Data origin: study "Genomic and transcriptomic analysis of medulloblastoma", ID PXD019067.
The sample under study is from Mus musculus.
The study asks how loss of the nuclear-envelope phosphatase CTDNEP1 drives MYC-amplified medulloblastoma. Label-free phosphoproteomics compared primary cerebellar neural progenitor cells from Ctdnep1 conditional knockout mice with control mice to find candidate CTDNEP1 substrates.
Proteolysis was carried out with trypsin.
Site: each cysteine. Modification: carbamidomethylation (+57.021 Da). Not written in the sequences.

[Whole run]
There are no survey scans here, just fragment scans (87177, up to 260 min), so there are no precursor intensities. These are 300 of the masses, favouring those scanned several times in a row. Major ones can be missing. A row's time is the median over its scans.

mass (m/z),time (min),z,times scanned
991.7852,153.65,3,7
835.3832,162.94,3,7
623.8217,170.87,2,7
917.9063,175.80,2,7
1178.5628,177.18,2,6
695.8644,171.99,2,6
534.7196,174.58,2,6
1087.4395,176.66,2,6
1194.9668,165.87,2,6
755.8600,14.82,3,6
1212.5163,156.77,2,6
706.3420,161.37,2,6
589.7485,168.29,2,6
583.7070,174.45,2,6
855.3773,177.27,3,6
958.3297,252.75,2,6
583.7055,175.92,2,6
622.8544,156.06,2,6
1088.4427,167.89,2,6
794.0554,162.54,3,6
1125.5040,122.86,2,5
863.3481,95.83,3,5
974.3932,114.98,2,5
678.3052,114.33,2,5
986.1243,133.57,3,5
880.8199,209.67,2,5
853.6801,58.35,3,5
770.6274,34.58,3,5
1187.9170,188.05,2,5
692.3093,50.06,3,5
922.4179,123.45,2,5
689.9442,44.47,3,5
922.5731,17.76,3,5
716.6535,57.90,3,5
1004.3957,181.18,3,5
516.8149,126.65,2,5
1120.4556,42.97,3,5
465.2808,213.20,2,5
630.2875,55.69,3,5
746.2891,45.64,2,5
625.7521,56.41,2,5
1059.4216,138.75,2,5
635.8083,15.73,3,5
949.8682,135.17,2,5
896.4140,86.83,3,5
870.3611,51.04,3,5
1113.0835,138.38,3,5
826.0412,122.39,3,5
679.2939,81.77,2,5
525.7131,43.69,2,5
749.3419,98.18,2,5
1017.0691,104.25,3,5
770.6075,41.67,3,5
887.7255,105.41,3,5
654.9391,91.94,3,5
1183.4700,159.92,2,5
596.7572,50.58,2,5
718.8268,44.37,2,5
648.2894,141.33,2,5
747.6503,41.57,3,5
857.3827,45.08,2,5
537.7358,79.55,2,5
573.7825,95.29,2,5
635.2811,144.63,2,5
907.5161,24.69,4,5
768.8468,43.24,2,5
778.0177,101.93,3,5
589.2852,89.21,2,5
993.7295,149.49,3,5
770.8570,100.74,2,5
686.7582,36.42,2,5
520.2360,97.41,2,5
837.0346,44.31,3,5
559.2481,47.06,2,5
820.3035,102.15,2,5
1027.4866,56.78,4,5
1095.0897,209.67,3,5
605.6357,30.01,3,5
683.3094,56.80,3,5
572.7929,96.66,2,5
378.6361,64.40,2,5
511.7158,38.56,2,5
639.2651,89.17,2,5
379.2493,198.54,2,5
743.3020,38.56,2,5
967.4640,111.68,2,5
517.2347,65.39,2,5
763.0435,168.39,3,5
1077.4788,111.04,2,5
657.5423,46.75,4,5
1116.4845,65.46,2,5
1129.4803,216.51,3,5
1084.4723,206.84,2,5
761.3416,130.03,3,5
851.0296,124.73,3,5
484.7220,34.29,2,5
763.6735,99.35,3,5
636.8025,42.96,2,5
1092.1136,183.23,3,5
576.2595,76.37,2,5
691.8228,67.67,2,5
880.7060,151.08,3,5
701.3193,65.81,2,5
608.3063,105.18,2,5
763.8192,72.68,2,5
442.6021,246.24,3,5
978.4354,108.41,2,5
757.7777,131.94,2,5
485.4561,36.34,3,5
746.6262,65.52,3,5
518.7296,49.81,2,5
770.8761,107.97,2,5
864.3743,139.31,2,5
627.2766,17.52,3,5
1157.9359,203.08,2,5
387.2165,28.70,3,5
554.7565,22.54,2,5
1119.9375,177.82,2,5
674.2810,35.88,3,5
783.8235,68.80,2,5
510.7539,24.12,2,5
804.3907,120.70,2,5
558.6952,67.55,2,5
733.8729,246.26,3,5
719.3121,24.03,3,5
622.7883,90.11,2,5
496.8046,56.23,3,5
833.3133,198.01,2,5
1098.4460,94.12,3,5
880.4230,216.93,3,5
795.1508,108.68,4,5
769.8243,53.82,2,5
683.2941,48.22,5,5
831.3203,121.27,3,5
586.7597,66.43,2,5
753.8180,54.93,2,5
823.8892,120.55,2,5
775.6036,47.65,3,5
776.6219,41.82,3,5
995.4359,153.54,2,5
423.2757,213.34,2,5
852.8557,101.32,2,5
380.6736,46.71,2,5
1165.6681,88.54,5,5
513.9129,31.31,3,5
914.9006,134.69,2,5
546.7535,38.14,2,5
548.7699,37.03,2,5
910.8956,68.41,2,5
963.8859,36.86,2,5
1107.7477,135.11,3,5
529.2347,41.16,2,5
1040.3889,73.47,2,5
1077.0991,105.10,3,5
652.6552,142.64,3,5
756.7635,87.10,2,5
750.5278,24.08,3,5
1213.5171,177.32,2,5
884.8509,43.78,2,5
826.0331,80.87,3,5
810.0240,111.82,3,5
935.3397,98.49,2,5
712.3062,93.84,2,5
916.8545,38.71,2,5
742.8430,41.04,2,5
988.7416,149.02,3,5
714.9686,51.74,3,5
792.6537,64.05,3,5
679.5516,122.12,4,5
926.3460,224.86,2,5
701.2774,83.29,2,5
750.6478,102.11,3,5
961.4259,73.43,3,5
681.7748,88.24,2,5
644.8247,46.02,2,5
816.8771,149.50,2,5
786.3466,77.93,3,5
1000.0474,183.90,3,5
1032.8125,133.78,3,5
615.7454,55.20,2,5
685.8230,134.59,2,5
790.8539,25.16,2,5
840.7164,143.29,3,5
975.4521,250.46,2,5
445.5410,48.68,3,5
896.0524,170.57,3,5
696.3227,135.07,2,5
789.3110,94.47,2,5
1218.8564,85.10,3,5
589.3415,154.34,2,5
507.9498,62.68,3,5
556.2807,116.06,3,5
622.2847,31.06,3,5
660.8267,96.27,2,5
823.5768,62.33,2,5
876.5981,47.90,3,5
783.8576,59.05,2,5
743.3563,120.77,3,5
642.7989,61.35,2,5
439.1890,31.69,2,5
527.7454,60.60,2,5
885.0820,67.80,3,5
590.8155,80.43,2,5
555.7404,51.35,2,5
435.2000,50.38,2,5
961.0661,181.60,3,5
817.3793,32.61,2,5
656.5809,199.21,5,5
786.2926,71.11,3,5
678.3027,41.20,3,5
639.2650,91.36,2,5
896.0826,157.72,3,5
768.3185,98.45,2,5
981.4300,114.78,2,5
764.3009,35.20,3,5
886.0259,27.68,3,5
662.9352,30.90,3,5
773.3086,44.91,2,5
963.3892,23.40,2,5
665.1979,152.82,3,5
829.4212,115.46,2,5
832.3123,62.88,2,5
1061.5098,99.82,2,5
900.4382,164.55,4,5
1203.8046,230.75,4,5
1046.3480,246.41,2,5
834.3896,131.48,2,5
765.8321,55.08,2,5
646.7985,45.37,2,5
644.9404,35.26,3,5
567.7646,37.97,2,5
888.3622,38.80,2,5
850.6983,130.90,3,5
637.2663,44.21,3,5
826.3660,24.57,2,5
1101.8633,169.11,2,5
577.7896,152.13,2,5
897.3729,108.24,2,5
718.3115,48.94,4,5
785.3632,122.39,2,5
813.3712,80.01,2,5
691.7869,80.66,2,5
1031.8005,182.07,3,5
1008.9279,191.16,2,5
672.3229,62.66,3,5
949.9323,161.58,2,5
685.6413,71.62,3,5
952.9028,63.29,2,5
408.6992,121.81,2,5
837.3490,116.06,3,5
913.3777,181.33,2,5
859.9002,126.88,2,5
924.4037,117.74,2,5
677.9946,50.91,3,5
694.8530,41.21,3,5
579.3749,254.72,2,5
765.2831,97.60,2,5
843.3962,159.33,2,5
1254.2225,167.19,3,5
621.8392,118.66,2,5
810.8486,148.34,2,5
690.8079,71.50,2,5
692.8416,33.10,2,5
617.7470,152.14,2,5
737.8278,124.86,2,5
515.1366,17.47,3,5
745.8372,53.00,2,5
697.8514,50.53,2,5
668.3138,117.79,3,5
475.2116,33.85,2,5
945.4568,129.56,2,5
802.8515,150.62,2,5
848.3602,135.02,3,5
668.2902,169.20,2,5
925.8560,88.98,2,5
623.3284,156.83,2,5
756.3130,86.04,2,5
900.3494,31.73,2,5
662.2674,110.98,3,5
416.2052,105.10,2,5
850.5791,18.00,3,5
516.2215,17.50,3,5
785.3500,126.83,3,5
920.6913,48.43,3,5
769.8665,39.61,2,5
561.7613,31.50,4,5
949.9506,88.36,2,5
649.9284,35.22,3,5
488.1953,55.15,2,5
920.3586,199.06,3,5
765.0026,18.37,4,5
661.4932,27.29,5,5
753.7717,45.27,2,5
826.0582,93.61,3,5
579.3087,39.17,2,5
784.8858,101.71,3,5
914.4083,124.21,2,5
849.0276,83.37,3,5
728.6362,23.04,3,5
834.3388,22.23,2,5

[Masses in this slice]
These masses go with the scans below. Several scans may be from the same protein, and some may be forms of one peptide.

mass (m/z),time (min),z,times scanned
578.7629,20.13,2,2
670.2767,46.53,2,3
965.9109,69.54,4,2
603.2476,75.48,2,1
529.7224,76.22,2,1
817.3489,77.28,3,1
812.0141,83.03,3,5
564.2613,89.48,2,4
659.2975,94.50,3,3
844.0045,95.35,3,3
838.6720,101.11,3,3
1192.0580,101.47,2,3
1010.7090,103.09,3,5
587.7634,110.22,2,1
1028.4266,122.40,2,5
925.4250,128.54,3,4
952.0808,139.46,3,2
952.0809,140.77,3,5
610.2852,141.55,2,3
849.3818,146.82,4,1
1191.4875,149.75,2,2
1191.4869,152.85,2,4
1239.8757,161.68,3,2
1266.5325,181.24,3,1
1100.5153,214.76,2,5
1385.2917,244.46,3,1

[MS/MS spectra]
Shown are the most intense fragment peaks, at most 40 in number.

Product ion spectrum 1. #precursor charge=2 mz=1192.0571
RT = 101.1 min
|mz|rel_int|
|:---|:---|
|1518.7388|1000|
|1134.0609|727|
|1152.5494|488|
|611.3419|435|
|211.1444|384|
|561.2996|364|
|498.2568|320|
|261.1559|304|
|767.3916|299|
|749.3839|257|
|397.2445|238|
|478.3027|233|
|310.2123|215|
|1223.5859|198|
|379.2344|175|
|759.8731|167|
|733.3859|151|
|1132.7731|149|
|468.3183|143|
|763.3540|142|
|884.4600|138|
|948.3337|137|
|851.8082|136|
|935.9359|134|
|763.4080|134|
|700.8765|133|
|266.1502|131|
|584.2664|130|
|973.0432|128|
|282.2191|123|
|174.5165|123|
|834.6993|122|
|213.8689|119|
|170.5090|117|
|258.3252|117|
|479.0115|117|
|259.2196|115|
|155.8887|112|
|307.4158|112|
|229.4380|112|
Explained peaks:
mz,ion
1518.74,y16
1152.55,y12
611.34,b6
211.14,b2
561.30,y5
498.26,int. PVSVD
261.16,y2
767.39,b8-H3PO4
397.24,b4
478.30,b5-H2O
310.21,b3
1223.59,y13
379.23,b4-H2O
759.87,y16^2
733.39,y7
282.22,a3
ID: LPVSVDSS[Phospho]PPTAGSSSTTASNVNK
Certainty: 80%
Lower-ranked matches: LPVSVDS[Phospho]SPPTAGSSSTTASNVNK, probability 10%
The doubt is over which residue is modified.
From: Girdin (Ccdc88a, Q5SNZ0)

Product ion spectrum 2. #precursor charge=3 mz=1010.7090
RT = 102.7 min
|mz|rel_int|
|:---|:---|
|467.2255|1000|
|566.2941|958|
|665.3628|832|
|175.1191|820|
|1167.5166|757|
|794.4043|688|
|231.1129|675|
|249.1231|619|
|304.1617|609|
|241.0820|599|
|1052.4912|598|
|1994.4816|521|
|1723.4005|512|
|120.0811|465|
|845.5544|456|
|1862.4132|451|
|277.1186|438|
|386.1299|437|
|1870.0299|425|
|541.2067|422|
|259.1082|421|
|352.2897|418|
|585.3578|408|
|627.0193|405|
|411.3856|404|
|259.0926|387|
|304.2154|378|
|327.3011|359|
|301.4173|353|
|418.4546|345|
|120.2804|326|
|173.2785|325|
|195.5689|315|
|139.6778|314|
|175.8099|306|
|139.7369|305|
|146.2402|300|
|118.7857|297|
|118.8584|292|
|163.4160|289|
Explained peaks:
mz,ion
467.23,y3
566.29,y4
665.36,y5
175.12,y1
1167.52,y9
794.40,y6
249.12,a2
304.16,y2
241.08,int. EE-H2O
1052.49,y8
120.08,imm F
277.12,b2
259.11,b2-H2O
259.09,int. EE
ID: EFEEDS[Phospho]DEKEEEGDDDEEEVVYER
Certainty: 90%
From: 17S U2 SnRNP complex component HTATSF1 (Htatsf1, Q8BGC0)

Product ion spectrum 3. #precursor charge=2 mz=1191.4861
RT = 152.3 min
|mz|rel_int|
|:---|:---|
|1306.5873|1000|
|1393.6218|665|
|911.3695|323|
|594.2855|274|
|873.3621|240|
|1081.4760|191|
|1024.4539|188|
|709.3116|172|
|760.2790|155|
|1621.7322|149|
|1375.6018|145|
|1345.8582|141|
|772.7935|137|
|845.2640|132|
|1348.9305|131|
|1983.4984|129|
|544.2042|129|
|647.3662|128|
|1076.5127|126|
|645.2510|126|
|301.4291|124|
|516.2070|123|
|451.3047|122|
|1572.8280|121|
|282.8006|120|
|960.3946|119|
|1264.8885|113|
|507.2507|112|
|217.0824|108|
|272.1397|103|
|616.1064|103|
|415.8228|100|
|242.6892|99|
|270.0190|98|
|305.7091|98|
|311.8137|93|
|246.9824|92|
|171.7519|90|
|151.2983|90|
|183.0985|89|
Explained peaks:
mz,ion
1306.59,y13
1393.62,y14
911.37,y9
594.29,y6
1081.48,y11
1024.45,y10
709.31,y7
1621.73,y16
1375.60,y14-H2O
507.25,y5
217.08,b2
ID: DTTS[Phospho]FEDISPQGISDDSSTGSR
Certainty: 50%
Lower-ranked matches: DTT[Phospho]SFEDISPQGISDDSSTGSR, probability 40%; another sequence or form, probability 10%
The doubt is over which residue is modified.
From: Girdin (Ccdc88a, Q5SNZ0)

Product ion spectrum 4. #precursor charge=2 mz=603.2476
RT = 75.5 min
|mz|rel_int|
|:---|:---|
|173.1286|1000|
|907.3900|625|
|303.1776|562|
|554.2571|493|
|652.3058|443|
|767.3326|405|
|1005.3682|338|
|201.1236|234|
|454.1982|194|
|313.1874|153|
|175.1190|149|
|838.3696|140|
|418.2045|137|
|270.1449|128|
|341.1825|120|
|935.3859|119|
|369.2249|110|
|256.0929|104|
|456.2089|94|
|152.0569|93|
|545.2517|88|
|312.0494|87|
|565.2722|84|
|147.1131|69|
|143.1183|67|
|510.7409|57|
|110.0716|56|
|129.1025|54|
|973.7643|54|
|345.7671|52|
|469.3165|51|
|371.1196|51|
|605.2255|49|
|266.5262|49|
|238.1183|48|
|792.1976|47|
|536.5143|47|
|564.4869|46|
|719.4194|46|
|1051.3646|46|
Explained peaks:
mz,ion
173.13,a2
907.39,y8-H3PO4
303.18,y2
554.26,prec-H3PO4^2
652.31,y5
767.33,y6
1005.37,y8
201.12,b2
454.20,y8-H3PO4^2
175.12,y1
838.37,y7
418.20,y3
270.14,b3-H3PO4
341.18,b4-H3PO4
456.21,b5-H3PO4
565.27,y4
510.74,y9-H3PO4^2
ID: SIS[Phospho]ADSFDQR
Certainty: 99%
From: B-cell CLL/lymphoma 9 protein (Bcl9, Q9D219)

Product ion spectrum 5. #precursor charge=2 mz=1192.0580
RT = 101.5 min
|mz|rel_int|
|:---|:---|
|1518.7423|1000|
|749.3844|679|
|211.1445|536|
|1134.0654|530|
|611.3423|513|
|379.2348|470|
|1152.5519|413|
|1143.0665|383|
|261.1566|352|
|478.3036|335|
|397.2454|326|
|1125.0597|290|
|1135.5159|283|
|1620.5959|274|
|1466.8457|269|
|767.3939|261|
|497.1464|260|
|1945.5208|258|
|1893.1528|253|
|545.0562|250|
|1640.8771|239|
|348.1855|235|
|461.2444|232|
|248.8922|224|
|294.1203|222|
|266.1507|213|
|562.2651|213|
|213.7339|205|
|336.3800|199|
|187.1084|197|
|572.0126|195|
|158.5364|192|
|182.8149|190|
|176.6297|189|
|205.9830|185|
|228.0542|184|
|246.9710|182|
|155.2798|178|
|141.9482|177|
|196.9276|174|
Explained peaks:
mz,ion
1518.74,y16
211.14,b2
611.34,b6
379.23,b4-H2O
1152.55,y12
1143.07,prec-H3PO4^2
261.16,y2
478.30,b5-H2O
397.25,b4
1135.52,y23^2
767.39,b8-H3PO4
187.11,int. VS
ID: LPVSVDSS[Phospho]PPTAGSSSTTASNVNK
Certainty: 80%
Lower-ranked matches: LPVSVDS[Phospho]SPPTAGSSSTTASNVNK, probability 10%
The doubt is over which residue is modified.
From: Girdin (Ccdc88a, Q5SNZ0)

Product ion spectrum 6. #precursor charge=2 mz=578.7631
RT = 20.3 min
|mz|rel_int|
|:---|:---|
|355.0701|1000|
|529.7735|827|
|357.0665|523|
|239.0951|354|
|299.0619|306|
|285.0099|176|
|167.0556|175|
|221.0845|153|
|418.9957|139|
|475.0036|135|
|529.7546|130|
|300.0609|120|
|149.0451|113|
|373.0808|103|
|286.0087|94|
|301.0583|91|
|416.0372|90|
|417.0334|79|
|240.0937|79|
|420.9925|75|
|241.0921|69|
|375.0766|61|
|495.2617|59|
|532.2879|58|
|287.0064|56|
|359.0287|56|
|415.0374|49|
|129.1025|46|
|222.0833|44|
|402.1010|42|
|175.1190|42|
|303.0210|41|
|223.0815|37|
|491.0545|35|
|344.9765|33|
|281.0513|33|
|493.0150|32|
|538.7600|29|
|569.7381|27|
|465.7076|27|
Explained peaks:
mz,ion
529.77,prec-H3PO4^2
495.26,y8^2
532.29,y4
175.12,y1
ID: S[Phospho]ATREPPYR
Certainty: 90%
From: Matrin-3 (Matr3, Q8K310)

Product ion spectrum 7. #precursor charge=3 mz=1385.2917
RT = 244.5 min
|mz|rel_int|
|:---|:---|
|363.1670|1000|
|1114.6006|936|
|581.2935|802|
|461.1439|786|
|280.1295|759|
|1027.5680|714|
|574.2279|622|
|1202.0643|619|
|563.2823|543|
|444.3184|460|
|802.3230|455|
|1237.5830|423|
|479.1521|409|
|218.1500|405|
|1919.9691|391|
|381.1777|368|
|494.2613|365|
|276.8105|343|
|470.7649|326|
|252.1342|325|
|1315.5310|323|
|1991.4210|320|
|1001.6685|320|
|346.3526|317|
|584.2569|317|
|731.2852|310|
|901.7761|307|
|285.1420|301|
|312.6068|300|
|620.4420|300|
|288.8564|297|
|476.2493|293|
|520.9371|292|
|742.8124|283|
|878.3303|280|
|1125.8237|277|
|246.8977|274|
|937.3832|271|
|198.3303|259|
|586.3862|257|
Explained peaks:
mz,ion
1114.60,y10
581.29,b6-H3PO4
461.14,b4-H2O
280.13,b3-H3PO4
1027.57,y9
574.23,b5-H2O
1202.06,y22^2
444.32,y4
1237.58,y23^2
479.15,b4
218.15,y2
381.18,b4-H3PO4
494.26,b5-H3PO4
584.26,int. PDELE
ID: [Acetyl]-AS[Phospho]PTLSPDSSSQEALSAPTCSPTSDSENLSPDELELLAK
Certainty: 90%
From: Ecotropic viral integration site 5 like (Evi5l, H3BKQ3)

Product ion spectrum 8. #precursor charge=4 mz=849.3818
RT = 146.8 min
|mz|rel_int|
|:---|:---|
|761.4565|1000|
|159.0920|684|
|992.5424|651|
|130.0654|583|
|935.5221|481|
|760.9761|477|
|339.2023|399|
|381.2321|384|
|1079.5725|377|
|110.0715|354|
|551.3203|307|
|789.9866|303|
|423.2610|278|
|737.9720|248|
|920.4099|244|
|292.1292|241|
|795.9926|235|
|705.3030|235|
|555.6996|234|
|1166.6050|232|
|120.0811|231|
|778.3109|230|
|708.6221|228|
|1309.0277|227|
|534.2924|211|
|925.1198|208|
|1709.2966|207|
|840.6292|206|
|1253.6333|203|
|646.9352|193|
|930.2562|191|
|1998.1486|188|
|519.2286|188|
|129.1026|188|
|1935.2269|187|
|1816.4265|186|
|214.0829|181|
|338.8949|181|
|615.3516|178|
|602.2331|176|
Explained peaks:
mz,ion
761.46,y6
159.09,imm W
992.54,y9
935.52,y8
339.20,int. PIQ
381.23,y6^2
1079.57,y10
110.07,imm H
551.32,y4
423.26,y3
292.13,int. QY
555.70,b10^2
1166.61,y11
120.08,imm F
778.31,b8-H3PO4
1309.03,b24-NH3^2
534.29,y4-NH3
1253.63,y12
519.23,b5-H3PO4
129.10,y1-H2O
615.35,int. PIQYL
ID: PQS[Phospho]HSSGDFSLLHDHETWSSSGSSPIQYLK
Certainty: 35%
Lower-ranked matches: PQSHSS[Phospho]GDFSLLHDHETWSSSGSSPIQYLK, probability 25%; PQSHS[Phospho]SGDFSLLHDHETWSSSGSSPIQYLK, probability 25%; another sequence or form, probability 15%
The doubt is over which residue is modified.
From: Girdin (Ccdc88a, Q5SNZ0)

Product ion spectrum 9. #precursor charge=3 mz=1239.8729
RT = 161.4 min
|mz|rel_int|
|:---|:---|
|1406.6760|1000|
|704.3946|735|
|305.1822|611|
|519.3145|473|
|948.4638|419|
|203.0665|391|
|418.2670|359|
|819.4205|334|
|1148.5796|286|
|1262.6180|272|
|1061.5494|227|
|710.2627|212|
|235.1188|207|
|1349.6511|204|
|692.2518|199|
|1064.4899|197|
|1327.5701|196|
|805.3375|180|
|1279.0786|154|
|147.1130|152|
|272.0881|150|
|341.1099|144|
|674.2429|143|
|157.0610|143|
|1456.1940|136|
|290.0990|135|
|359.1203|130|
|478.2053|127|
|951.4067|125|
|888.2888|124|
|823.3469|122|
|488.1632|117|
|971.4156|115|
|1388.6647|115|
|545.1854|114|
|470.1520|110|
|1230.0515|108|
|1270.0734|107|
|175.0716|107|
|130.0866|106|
Explained peaks:
mz,ion
1406.68,y14
704.39,y7
305.18,y3
519.31,y5
948.46,y9
203.07,b2
418.27,y4
819.42,y8
1148.58,y11
1262.62,y12
1061.55,y10
710.26,b7
235.12,int. PH
1349.65,y13
692.25,b7-H2O
1064.49,b10
1327.57,y25^2
805.34,b8-H2O
147.11,y1
272.09,b3-H2O
290.10,b3
359.12,b4-H2O
478.21,int. PHQD
951.41,b9
823.35,b8
488.16,b5-H2O
1388.66,y14-H2O
545.19,b6-H2O
1230.05,y24-H3PO4^2
175.07,a2
130.09,y1-NH3
ID: SDSSEGFLQLPHQDS[Phospho]QDSSSVGSNSLEDGQTLGTK
Certainty: 30%
Lower-ranked matches: SDSSEGFLQLPHQDSQDSS[Phospho]SVGSNSLEDGQTLGTK, probability 25%; SDSSEGFLQLPHQDSQDS[Phospho]SSVGSNSLEDGQTLGTK, probability 25%; SDSSEGFLQLPHQDSQDSSS[Phospho]VGSNSLEDGQTLGTK, probability 15%
The doubt is over which residue is modified.
From: Girdin (Ccdc88a, Q5SNZ0)

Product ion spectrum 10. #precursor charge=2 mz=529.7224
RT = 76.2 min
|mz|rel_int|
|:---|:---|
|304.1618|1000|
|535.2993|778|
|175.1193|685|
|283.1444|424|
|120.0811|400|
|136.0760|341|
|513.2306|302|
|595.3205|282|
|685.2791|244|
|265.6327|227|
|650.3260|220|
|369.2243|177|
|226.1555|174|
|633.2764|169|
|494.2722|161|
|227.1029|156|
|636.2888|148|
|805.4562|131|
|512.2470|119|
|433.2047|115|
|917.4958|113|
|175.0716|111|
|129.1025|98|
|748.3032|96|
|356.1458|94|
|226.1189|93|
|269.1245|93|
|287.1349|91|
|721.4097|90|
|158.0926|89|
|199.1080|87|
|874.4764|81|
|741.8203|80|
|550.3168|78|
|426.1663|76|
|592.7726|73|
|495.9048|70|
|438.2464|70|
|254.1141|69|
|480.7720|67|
Explained peaks:
mz,ion
535.30,y5-H3PO4
175.12,y1
283.14,a2
120.08,imm F
136.08,imm Y
650.33,y6-H3PO4
369.22,y3
633.28,y5
748.30,y6
158.09,y1-NH3
426.17,b3
438.25,y4-H3PO4
ID: FYDPS[Phospho]PPR
Certainty: 99%
From: Girdin (Ccdc88a, Q5SNZ0)

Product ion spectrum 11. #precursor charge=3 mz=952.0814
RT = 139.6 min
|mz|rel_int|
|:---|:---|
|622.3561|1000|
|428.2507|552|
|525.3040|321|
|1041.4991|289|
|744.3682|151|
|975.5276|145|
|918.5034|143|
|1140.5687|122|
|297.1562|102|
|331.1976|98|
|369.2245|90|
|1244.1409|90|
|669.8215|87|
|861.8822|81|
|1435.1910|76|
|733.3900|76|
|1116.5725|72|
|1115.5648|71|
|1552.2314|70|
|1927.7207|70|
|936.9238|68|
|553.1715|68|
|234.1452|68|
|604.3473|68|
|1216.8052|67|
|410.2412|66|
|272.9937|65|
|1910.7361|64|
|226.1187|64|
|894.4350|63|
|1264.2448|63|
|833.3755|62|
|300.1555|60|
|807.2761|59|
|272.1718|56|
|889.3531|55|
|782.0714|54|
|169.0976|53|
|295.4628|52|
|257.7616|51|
Explained peaks:
mz,ion
622.36,y6
428.25,y4
525.30,y5
1041.50,b9-H3PO4
744.37,b6
975.53,y10
918.50,y9
1140.57,b10-H3PO4
297.16,int. PAQ
331.20,y3
733.39,y7-NH3
234.15,y2
604.35,y6-H2O
410.24,y4-H2O
226.12,int. QP
169.10,int. PA
ID: FPVREDLS[Phospho]DVTDEDT[Phospho]GPAQPPPPSK
Certainty: 45%
Lower-ranked matches: FPVREDLS[Phospho]DVT[Phospho]DEDTGPAQPPPPSK, probability 45%
The doubt is over which residue is modified.
From: Rab-like protein 6 (Rabl6, Q5U3K5)

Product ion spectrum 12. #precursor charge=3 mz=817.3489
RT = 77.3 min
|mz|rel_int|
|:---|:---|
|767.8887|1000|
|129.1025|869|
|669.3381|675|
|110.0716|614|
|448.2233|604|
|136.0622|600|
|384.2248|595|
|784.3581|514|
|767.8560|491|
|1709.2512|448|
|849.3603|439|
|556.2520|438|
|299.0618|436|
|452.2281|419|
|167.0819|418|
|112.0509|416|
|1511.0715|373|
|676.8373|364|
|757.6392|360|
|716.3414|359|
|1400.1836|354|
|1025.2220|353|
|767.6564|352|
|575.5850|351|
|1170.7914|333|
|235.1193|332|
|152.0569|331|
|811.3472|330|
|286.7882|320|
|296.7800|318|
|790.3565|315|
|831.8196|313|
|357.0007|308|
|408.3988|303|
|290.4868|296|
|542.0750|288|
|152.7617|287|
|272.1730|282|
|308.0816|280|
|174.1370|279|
Explained peaks:
mz,ion
129.10,y1-H2O
669.34,b6
110.07,imm H
448.22,y4
384.22,y4-CH4SO
849.36,y8
556.25,b5
452.23,b8^2
811.35,prec-H2O^3
ID: DGVHFLPHASSSAQS[Phospho]PCGSPGM[Oxidation]K
Certainty: 55%
Lower-ranked matches: another sequence or form, probability 45%
From: Girdin (Ccdc88a, Q5SNZ0), if the peptide is right

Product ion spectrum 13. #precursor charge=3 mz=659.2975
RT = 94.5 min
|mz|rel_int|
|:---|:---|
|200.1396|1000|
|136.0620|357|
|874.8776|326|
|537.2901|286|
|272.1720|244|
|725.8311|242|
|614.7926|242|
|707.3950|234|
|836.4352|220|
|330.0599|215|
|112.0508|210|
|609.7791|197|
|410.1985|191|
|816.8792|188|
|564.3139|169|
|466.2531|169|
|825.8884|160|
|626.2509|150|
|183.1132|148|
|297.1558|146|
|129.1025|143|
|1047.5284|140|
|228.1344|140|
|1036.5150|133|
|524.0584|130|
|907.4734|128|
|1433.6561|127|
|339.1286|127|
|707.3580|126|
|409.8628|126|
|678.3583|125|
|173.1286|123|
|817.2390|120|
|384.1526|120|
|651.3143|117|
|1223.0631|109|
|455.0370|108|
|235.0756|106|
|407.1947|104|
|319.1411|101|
Explained peaks:
mz,ion
200.14,a2
874.88,y16^2
537.29,y5
272.17,y2
725.83,y14-H3PO4^2
707.40,y7
836.44,y8
466.25,y4
825.89,y16-H3PO4^2
297.16,b3-H2O
228.13,b2
1036.52,y10
907.47,y9
ID: NISLSS[Phospho]EEEAEGLAGHPR
Certainty: 50%
Lower-ranked matches: NISLS[Phospho]SEEEAEGLAGHPR, probability 45%
The doubt is over which residue is modified.
From: Rab-like protein 6 (Rabl6, Q5U3K5)

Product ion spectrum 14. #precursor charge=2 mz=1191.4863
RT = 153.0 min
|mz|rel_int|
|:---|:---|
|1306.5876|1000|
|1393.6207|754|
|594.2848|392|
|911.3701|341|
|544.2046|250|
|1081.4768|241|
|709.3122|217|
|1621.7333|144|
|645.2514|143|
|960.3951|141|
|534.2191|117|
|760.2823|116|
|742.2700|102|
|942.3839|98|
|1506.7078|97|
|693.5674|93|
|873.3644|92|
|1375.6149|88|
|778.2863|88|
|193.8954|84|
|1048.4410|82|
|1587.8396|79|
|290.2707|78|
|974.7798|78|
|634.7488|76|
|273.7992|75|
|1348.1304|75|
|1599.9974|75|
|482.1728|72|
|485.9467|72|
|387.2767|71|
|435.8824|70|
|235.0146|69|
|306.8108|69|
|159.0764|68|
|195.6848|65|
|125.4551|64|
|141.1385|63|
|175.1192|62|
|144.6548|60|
Explained peaks:
mz,ion
1306.59,y13
1393.62,y14
594.28,y6
911.37,y9
1081.48,y11
709.31,y7
1621.73,y16
534.22,b5-H3PO4
1506.71,y15
1375.61,y14-H2O
778.29,b7-H3PO4
159.08,int. TG
175.12,y1
ID: DTTS[Phospho]FEDISPQGISDDSSTGSR
Certainty: 50%
Lower-ranked matches: DTT[Phospho]SFEDISPQGISDDSSTGSR, probability 20%; DT[Phospho]TSFEDISPQGISDDSSTGSR, probability 15%
The doubt is over which residue is modified.
From: Girdin (Ccdc88a, Q5SNZ0)

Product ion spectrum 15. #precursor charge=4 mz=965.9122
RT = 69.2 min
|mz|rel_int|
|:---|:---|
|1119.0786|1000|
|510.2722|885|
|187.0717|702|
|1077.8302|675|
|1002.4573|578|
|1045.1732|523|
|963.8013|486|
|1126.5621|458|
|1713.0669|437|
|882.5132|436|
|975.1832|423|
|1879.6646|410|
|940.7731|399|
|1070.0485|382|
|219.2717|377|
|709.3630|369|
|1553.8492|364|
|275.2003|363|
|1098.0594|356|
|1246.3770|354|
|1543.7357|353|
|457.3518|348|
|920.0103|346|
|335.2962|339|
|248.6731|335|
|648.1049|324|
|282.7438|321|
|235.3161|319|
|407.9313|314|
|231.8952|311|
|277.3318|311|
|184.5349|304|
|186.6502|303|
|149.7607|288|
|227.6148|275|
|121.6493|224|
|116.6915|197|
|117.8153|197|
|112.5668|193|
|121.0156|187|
Explained peaks:
mz,ion
187.07,b2
882.51,y8
1070.05,y19^2
1543.74,y28-H3PO4^2
ID: DAGECGSVGEAS[Phospho]EES[Phospho]PSAAHQWRPHADAQKPSPVR
Certainty: 15%
Lower-ranked matches: DAGECGS[Phospho]VGEASEES[Phospho]PSAAHQWRPHADAQKPSPVR, probability 15%; another sequence or form, probability 70%
The doubt is over which residue is modified.
From: MKIAA0187 protein (Bms1, Q6ZQH0), if the peptide is right

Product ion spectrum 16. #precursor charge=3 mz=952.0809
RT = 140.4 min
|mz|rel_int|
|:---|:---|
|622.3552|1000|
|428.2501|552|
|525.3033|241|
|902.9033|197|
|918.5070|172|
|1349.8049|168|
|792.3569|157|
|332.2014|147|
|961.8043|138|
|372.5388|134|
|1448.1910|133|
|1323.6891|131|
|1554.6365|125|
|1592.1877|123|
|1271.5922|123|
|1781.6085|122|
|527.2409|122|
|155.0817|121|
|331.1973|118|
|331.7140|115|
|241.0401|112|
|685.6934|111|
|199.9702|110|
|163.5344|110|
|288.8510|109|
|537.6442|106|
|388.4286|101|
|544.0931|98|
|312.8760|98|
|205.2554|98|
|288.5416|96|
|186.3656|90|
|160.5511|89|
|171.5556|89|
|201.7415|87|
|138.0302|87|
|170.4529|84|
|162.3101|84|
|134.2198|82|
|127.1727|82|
Explained peaks:
mz,ion
622.36,y6
428.25,y4
525.30,y5
918.51,y9
331.20,y3
ID: FPVREDLS[Phospho]DVTDEDT[Phospho]GPAQPPPPSK
Certainty: 50%
Lower-ranked matches: FPVREDLS[Phospho]DVT[Phospho]DEDTGPAQPPPPSK, probability 30%; FPVREDLSDVT[Phospho]DEDT[Phospho]GPAQPPPPSK, probability 10%
The doubt is over which residue is modified.
From: Rab-like protein 6 (Rabl6, Q5U3K5)

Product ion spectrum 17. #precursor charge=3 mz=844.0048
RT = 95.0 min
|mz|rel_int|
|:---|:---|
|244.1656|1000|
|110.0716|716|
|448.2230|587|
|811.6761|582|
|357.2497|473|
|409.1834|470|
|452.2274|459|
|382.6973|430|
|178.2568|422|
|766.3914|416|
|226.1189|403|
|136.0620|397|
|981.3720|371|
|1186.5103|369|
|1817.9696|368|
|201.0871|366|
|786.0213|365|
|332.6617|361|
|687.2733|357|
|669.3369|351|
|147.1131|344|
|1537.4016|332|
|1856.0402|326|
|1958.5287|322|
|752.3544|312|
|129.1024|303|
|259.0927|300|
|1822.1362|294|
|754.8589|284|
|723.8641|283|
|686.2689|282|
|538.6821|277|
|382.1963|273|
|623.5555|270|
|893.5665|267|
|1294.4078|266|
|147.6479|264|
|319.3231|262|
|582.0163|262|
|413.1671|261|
Explained peaks:
mz,ion
110.07,imm H
448.22,y4
409.18,b4
452.23,b8^2
766.39,b7
669.34,b6
147.11,y1
752.35,b15-H3PO4^2
129.10,y1-H2O
ID: DGVHFLPHASSSAQS[Phospho]PCGS[Phospho]PGM[Oxidation]K
Certainty: 80%
Lower-ranked matches: another sequence or form, probability 20%
From: Girdin (Ccdc88a, Q5SNZ0), if the peptide is right

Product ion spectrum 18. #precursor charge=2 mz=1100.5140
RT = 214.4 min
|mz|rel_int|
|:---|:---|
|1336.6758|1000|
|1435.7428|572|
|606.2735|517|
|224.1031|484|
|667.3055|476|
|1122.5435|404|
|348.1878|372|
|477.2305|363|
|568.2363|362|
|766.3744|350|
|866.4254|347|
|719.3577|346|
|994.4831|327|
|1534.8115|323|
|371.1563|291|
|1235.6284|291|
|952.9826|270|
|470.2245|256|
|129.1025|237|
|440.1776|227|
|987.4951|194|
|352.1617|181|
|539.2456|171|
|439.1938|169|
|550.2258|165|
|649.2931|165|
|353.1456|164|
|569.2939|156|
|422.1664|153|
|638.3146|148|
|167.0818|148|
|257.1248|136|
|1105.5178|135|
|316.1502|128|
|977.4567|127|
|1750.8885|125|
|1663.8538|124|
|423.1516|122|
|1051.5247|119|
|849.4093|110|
Explained peaks:
mz,ion
1336.68,y11
1435.74,y12
606.27,y5
667.31,b8-H3PO4
1122.54,y9
348.19,y3
477.23,y4
568.24,b7-H3PO4
766.37,b9-H3PO4
866.43,y7
719.36,y6
994.48,y8
1534.81,y13
371.16,int. PGSE
1235.63,y10
952.98,y17^2
470.22,int. PGSEV
129.10,y1-H2O
987.50,y18-H3PO4^2
352.16,b5-H3PO4
439.19,b6-H3PO4
569.29,int. PGSEVV
257.12,int. QQ
1105.52,y9-NH3
316.15,int. SEV
977.46,y8-NH3
1750.89,y15
1663.85,y14
1051.52,prec-H3PO4^2
ID: AGS[Phospho]PGSEVVTLQQFLEESNK
Certainty: 99%
From: Girdin (Ccdc88a, Q5SNZ0)

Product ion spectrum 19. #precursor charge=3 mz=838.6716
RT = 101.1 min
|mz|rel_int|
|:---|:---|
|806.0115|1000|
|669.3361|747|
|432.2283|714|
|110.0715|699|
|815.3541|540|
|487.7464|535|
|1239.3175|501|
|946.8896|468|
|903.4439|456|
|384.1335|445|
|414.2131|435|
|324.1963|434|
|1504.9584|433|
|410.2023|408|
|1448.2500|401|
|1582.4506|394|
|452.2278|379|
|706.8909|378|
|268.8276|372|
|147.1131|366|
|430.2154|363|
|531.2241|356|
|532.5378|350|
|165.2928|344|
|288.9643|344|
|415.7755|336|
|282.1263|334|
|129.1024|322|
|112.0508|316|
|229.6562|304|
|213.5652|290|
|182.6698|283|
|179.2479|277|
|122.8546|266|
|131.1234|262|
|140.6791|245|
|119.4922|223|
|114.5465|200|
Explained peaks:
mz,ion
806.01,prec-H3PO4^3
669.34,b6
432.23,y4
110.07,imm H
815.35,y8-H3PO4
487.75,b9^2
903.44,b8
452.23,b8^2
147.11,y1
129.10,y1-H2O
ID: DGVHFLPHASSSAQS[Phospho]PCGS[Phospho]PGMK
Certainty: 85%
Lower-ranked matches: another sequence or form, probability 15%
From: Girdin (Ccdc88a, Q5SNZ0)

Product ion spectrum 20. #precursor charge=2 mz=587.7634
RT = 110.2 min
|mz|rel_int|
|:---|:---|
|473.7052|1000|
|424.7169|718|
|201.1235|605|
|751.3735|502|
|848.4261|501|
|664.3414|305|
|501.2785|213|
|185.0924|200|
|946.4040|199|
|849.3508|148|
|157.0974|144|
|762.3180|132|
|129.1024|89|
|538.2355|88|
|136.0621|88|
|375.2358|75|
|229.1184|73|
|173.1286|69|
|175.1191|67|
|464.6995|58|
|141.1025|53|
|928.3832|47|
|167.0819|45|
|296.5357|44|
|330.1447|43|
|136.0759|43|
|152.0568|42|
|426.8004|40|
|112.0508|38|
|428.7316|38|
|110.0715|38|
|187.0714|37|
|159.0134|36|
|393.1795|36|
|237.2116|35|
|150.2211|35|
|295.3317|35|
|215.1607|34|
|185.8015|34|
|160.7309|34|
Explained peaks:
mz,ion
473.71,y8^2
424.72,y8-H3PO4^2
201.12,a2
751.37,y7-H3PO4
848.43,y8-H3PO4
664.34,y6-H3PO4
501.28,y5-H3PO4
185.09,int. PS
946.40,y8
849.35,y7
157.10,int. PS-CO
762.32,y6
375.24,y3
229.12,b2
175.12,y1
464.70,y8-H2O^2
167.08,int. PS-H2O
136.08,imm Y
ID: DIPSYGS[Phospho]LSR
Certainty: 75%
Lower-ranked matches: another sequence or form, probability 25%
From: Splicing regulator ARVCF (Arvcf, P98203), if the peptide is right

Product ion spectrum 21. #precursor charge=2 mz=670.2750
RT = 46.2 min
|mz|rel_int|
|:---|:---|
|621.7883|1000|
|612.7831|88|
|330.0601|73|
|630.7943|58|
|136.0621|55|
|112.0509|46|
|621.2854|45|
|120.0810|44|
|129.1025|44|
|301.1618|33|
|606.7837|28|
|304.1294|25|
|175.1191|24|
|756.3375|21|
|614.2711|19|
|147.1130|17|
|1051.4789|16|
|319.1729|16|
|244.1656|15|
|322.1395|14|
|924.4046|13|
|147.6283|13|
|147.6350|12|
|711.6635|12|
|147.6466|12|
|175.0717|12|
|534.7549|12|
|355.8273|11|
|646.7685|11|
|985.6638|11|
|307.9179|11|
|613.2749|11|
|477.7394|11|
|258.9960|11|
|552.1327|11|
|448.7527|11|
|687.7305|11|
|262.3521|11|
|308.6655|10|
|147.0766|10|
Explained peaks:
mz,ion
621.29,prec-H3PO4^2
120.08,imm F
301.16,y3-H2O
304.13,b3-H2O
175.12,y1
319.17,y3
322.14,b3
175.07,b2
147.08,a2
ID: SSFFGDRGS[Phospho]GSR
Certainty: 40%
Lower-ranked matches: another sequence or form, probability 60%
From: ATP-dependent RNA helicase DDX3X (Ddx3x, Q62167), if the peptide is right

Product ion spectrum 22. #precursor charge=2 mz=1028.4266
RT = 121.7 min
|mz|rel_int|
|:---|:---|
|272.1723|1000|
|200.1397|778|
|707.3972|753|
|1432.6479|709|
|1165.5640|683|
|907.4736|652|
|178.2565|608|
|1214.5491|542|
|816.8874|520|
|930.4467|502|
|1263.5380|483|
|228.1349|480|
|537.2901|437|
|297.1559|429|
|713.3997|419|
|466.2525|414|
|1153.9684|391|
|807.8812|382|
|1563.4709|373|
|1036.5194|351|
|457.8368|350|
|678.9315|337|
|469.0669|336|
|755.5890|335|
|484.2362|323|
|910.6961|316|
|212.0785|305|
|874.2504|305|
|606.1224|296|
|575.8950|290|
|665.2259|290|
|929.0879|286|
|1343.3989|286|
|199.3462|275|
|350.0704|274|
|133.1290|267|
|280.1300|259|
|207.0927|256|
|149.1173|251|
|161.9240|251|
Explained peaks:
mz,ion
272.17,y2
200.14,a2
707.40,y7
1165.56,y11
907.47,y9
228.13,b2
537.29,y5
297.16,b3-H3PO4
466.25,y4
1036.52,y10
ID: NIS[Phospho]LS[Phospho]SEEEAEGLAGHPR
Certainty: 60%
Lower-ranked matches: NIS[Phospho]LSS[Phospho]EEEAEGLAGHPR, probability 25%; NISLS[Phospho]S[Phospho]EEEAEGLAGHPR, probability 10%
The doubt is over which residue is modified.
From: Rab-like protein 6 (Rabl6, Q5U3K5)

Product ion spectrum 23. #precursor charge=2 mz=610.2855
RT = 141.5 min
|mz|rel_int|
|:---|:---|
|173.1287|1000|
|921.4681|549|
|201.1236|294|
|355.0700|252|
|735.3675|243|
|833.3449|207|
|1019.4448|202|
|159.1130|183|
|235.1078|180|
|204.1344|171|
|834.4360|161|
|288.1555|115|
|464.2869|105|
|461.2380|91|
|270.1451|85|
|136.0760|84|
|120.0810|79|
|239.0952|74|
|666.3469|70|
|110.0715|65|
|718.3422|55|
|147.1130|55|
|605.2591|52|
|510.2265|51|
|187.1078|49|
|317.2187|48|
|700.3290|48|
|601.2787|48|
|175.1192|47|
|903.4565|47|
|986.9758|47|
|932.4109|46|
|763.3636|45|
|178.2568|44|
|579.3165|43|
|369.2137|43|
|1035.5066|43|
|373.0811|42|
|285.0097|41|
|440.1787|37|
Explained peaks:
mz,ion
173.13,a2
921.47,y9-H3PO4
201.12,b2
735.37,y7-H3PO4
833.34,y7
1019.44,y9
204.13,y2
834.44,y8-H3PO4
288.16,b3
464.29,y4
461.24,y9-H3PO4^2
270.15,b3-H2O
120.08,imm F
666.35,y6
147.11,y1
510.23,y9^2
187.11,y2-NH3
317.22,y3
601.28,prec-H2O^2
932.41,y8
579.32,y5
369.21,b4-H2O
ID: SLSVS[Phospho]SDFLGK
Certainty: 90%
Lower-ranked matches: SLSVSS[Phospho]DFLGK, probability 5%
The doubt is over which residue is modified.
From: Girdin (Ccdc88a, Q5SNZ0)

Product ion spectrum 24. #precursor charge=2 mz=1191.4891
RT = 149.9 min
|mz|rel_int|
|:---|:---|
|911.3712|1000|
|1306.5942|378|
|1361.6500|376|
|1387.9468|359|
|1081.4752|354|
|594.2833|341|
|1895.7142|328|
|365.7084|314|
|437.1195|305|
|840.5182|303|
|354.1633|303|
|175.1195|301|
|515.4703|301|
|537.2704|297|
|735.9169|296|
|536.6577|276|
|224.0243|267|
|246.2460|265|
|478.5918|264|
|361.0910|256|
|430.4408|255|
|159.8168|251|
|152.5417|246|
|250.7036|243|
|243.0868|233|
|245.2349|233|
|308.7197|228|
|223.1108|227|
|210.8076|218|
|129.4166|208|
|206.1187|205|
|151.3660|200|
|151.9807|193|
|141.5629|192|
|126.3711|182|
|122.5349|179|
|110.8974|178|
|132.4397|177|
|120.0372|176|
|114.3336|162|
Explained peaks:
mz,ion
911.37,y9
1306.59,y13
1081.48,y11
594.28,y6
175.12,y1
ID: DTTSFEDIS[Phospho]PQGISDDSSTGSR
Certainty: 45%
Lower-ranked matches: DTTS[Phospho]FEDISPQGISDDSSTGSR, probability 5%; another sequence or form, probability 50%
The doubt is over which residue is modified.
From: Girdin (Ccdc88a, Q5SNZ0), if the peptide is right

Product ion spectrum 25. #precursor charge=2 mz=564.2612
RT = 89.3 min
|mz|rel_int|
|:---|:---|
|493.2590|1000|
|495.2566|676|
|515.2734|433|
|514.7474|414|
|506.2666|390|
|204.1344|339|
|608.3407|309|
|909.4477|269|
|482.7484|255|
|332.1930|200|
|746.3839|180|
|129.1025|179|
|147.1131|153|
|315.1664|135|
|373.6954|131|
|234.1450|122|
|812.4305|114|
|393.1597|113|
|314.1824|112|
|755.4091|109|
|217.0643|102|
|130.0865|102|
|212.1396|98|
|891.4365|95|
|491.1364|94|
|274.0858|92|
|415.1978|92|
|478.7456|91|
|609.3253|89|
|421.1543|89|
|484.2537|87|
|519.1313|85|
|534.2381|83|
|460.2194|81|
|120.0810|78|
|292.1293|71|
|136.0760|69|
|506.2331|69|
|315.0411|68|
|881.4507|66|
Explained peaks:
mz,ion
515.27,prec-H3PO4^2
746.38,y6
129.10,y1-H2O
147.11,y1
373.70,y6^2
234.15,y2
130.09,y1-NH3
609.33,y5
120.08,imm F
ID: T[Phospho]SIHDFLSK
Certainty: 55%
Lower-ranked matches: TS[Phospho]IHDFLSK, probability 40%
The doubt is over which residue is modified.
From: Girdin (Ccdc88a, Q5SNZ0)

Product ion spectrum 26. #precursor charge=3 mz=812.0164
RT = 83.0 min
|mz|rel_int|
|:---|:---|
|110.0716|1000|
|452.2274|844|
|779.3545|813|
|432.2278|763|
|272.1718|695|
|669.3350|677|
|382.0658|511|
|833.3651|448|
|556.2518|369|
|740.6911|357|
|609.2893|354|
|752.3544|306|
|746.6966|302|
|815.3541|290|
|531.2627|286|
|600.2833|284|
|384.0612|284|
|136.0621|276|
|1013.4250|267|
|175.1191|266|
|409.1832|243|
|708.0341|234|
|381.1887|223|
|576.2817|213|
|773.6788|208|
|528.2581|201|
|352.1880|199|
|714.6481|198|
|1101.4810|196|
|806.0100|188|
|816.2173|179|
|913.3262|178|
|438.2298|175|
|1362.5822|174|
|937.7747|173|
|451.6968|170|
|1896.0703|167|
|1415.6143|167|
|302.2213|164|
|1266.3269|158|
Against scan 19, the neutral mass is about 79.97 Da lighter. Recurring here: that scan's b6, b8^2 and y4.
Explained peaks:
mz,ion
110.07,imm H
452.23,b8^2
779.35,prec-H3PO4^3
432.23,y4
669.34,b6
833.37,y8
556.25,b5
609.29,b12-H2O^2
752.35,b15-H3PO4^2
815.35,y8-H2O
531.26,b10^2
1013.43,y19^2
409.18,b4
381.19,a4
576.28,y6
773.68,y22^3
528.26,a5
1101.48,y11-H3PO4
806.01,prec-H2O^3
1362.58,y14-H3PO4
451.70,y9-H3PO4^2
ID: DGVHFLPHASSSAQS[Phospho]PCGSPGMK
Certainty: 98%
From: Girdin (Ccdc88a, Q5SNZ0)

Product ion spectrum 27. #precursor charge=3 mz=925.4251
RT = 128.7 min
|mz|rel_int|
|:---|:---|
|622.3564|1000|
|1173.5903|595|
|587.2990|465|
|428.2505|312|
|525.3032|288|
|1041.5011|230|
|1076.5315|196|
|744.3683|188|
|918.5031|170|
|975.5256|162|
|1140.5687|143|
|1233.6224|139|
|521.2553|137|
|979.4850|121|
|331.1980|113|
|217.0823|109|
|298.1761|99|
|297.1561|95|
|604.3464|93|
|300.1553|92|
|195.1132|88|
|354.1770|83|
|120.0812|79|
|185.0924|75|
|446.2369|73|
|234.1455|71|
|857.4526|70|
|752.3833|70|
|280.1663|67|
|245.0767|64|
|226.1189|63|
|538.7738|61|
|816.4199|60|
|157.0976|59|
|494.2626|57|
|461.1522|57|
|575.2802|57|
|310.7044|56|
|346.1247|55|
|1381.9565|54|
Explained peaks:
mz,ion
622.36,y6
1173.59,y12-H2O
587.30,y12-H2O^2
428.25,y4
525.30,y5
1041.50,b9-H3PO4
744.37,b6
918.50,y9
975.53,y10
1140.57,b10-H3PO4
521.26,b9-H3PO4^2
331.20,y3
217.08,int. TD
297.16,int. PAQ
604.35,y6-H2O
195.11,int. PP
354.18,int. GPAQ
120.08,imm F
185.09,int. PS
234.15,y2
857.45,b7
245.08,int. ED
226.12,int. QP
157.10,y3-H2O^2
461.15,int. TDED
346.12,int. TDE
ID: FPVREDLS[Phospho]DVTDEDTGPAQPPPPSK
Certainty: 90%
From: Rab-like protein 6 (Rabl6, Q5U3K5)

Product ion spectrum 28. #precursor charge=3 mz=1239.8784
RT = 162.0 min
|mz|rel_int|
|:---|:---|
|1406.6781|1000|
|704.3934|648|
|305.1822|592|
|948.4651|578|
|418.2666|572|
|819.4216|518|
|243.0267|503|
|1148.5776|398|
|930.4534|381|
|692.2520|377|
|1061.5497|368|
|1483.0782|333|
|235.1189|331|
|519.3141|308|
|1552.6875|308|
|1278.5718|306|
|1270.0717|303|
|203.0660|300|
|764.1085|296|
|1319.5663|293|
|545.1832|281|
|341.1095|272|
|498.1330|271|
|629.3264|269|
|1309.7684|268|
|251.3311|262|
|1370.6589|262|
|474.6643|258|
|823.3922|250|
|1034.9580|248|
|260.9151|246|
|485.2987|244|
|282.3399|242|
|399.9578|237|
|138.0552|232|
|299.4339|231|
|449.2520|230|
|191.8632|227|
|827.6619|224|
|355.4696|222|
Explained peaks:
mz,ion
1406.68,y14
704.39,y7
305.18,y3
948.47,y9
418.27,y4
819.42,y8
1148.58,y11
930.45,y9-H2O
692.25,b7-H2O
1061.55,y10
235.12,int. PH
519.31,y5
1278.57,y25-H3PO4^2
203.07,b2
545.18,b6-H2O
ID: SDSSEGFLQLPHQDS[Phospho]QDSSSVGSNSLEDGQTLGTK
Certainty: 20%
Lower-ranked matches: SDSS[Phospho]EGFLQLPHQDSQDSSSVGSNSLEDGQTLGTK, probability 15%; SDSSEGFLQLPHQDSQDS[Phospho]SSVGSNSLEDGQTLGTK, probability 15%; SDSSEGFLQLPHQDSQDSS[Phospho]SVGSNSLEDGQTLGTK, probability 15%; another sequence or form, probability 35%
The doubt is over which residue is modified.
From: Girdin (Ccdc88a, Q5SNZ0), if the peptide is right

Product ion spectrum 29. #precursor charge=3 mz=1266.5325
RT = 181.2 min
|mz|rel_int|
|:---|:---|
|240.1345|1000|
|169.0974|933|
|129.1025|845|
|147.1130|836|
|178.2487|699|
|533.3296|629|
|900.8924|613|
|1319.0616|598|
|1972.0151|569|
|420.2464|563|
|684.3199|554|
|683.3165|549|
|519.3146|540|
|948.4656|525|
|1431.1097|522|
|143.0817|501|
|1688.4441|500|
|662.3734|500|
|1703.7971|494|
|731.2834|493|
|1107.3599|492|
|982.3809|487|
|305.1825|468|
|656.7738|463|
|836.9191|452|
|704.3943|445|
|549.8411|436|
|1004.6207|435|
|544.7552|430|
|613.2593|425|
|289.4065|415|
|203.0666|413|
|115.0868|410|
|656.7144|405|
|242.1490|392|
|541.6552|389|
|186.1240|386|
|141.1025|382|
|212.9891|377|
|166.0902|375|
Explained peaks: no assignments
ID: not identified

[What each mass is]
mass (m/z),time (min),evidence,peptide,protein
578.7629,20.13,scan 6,S[Phospho]ATREPPYR,Matr3
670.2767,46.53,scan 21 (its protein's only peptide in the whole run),SSFFGDRGS[Phospho]GSR (only a guess),"Ddx3x, if the peptide is right (rests on one peptide)"
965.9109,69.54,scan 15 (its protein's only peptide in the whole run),DAGECGSVGEAS[Phospho]EES[Phospho]PSAAHQWRPHADAQKPSPVR (only a guess),"Bms1, if the peptide is right (rests on one peptide)"
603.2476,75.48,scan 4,SIS[Phospho]ADSFDQR,Bcl9
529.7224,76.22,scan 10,FYDPS[Phospho]PPR,Ccdc88a
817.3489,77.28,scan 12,DGVHFLPHASSSAQS[Phospho]PCGSPGM[Oxidation]K (uncertain),"Ccdc88a, if the peptide is right"
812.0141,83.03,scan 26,DGVHFLPHASSSAQS[Phospho]PCGSPGMK,Ccdc88a
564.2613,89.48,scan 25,T[Phospho]SIHDFLSK (site uncertain),Ccdc88a
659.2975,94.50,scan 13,NISLSS[Phospho]EEEAEGLAGHPR (site uncertain),Rabl6
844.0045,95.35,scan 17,DGVHFLPHASSSAQS[Phospho]PCGS[Phospho]PGM[Oxidation]K (uncertain),"Ccdc88a, if the peptide is right"
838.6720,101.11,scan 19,DGVHFLPHASSSAQS[Phospho]PCGS[Phospho]PGMK,Ccdc88a
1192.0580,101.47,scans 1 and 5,LPVSVDSS[Phospho]PPTAGSSSTTASNVNK (site uncertain),Ccdc88a
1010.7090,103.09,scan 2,EFEEDS[Phospho]DEKEEEGDDDEEEVVYER,Htatsf1
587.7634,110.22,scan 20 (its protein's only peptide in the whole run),DIPSYGS[Phospho]LSR (uncertain),"Arvcf, if the peptide is right (rests on one peptide)"
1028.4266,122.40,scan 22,NIS[Phospho]LS[Phospho]SEEEAEGLAGHPR (site uncertain),Rabl6
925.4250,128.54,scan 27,FPVREDLS[Phospho]DVTDEDTGPAQPPPPSK,Rabl6
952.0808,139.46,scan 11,FPVREDLS[Phospho]DVTDEDT[Phospho]GPAQPPPPSK (site uncertain),Rabl6
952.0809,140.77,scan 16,FPVREDLS[Phospho]DVTDEDT[Phospho]GPAQPPPPSK (site uncertain),Rabl6
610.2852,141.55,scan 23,SLSVS[Phospho]SDFLGK (site uncertain),Ccdc88a
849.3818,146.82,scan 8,PQS[Phospho]HSSGDFSLLHDHETWSSSGSSPIQYLK (site uncertain),Ccdc88a
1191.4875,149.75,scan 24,DTTSFEDIS[Phospho]PQGISDDSSTGSR (only a guess),"Ccdc88a, if the peptide is right"
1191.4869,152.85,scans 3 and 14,DTTS[Phospho]FEDISPQGISDDSSTGSR (site uncertain),Ccdc88a
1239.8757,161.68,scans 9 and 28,SDSSEGFLQLPHQDS[Phospho]QDSSSVGSNSLEDGQTLGTK (site uncertain),Ccdc88a
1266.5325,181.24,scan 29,not assigned,-
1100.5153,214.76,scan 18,AGS[Phospho]PGSEVVTLQQFLEESNK,Ccdc88a
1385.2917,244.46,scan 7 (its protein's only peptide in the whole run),[Acetyl]-AS[Phospho]PTLSPDSSSQEALSAPTCSPTSDSENLSPDELELLAK,Evi5l (rests on one peptide)

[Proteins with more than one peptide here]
- Scans 1, 3, 5, 8, 9, 10, 14, 18, 19, 23, 25 and 26: 9 peptides of Girdin (Ccdc88a, Q5SNZ0). These scans cover residues 219-241, 1383-1390, 1425-1459, 1559-1580, 1619-1648, 1675-1694, 1715-1725, 1821-1829 and 1833-1856 of its 1873 residues. Scans 12, 17, 24 and 28 may belong here too.
- Scans 11, 13, 16, 22 and 27: 2 peptides of Rab-like protein 6 (Rabl6, Q5U3K5). These scans cover residues 478-495 and 587-611 of its 725 residues.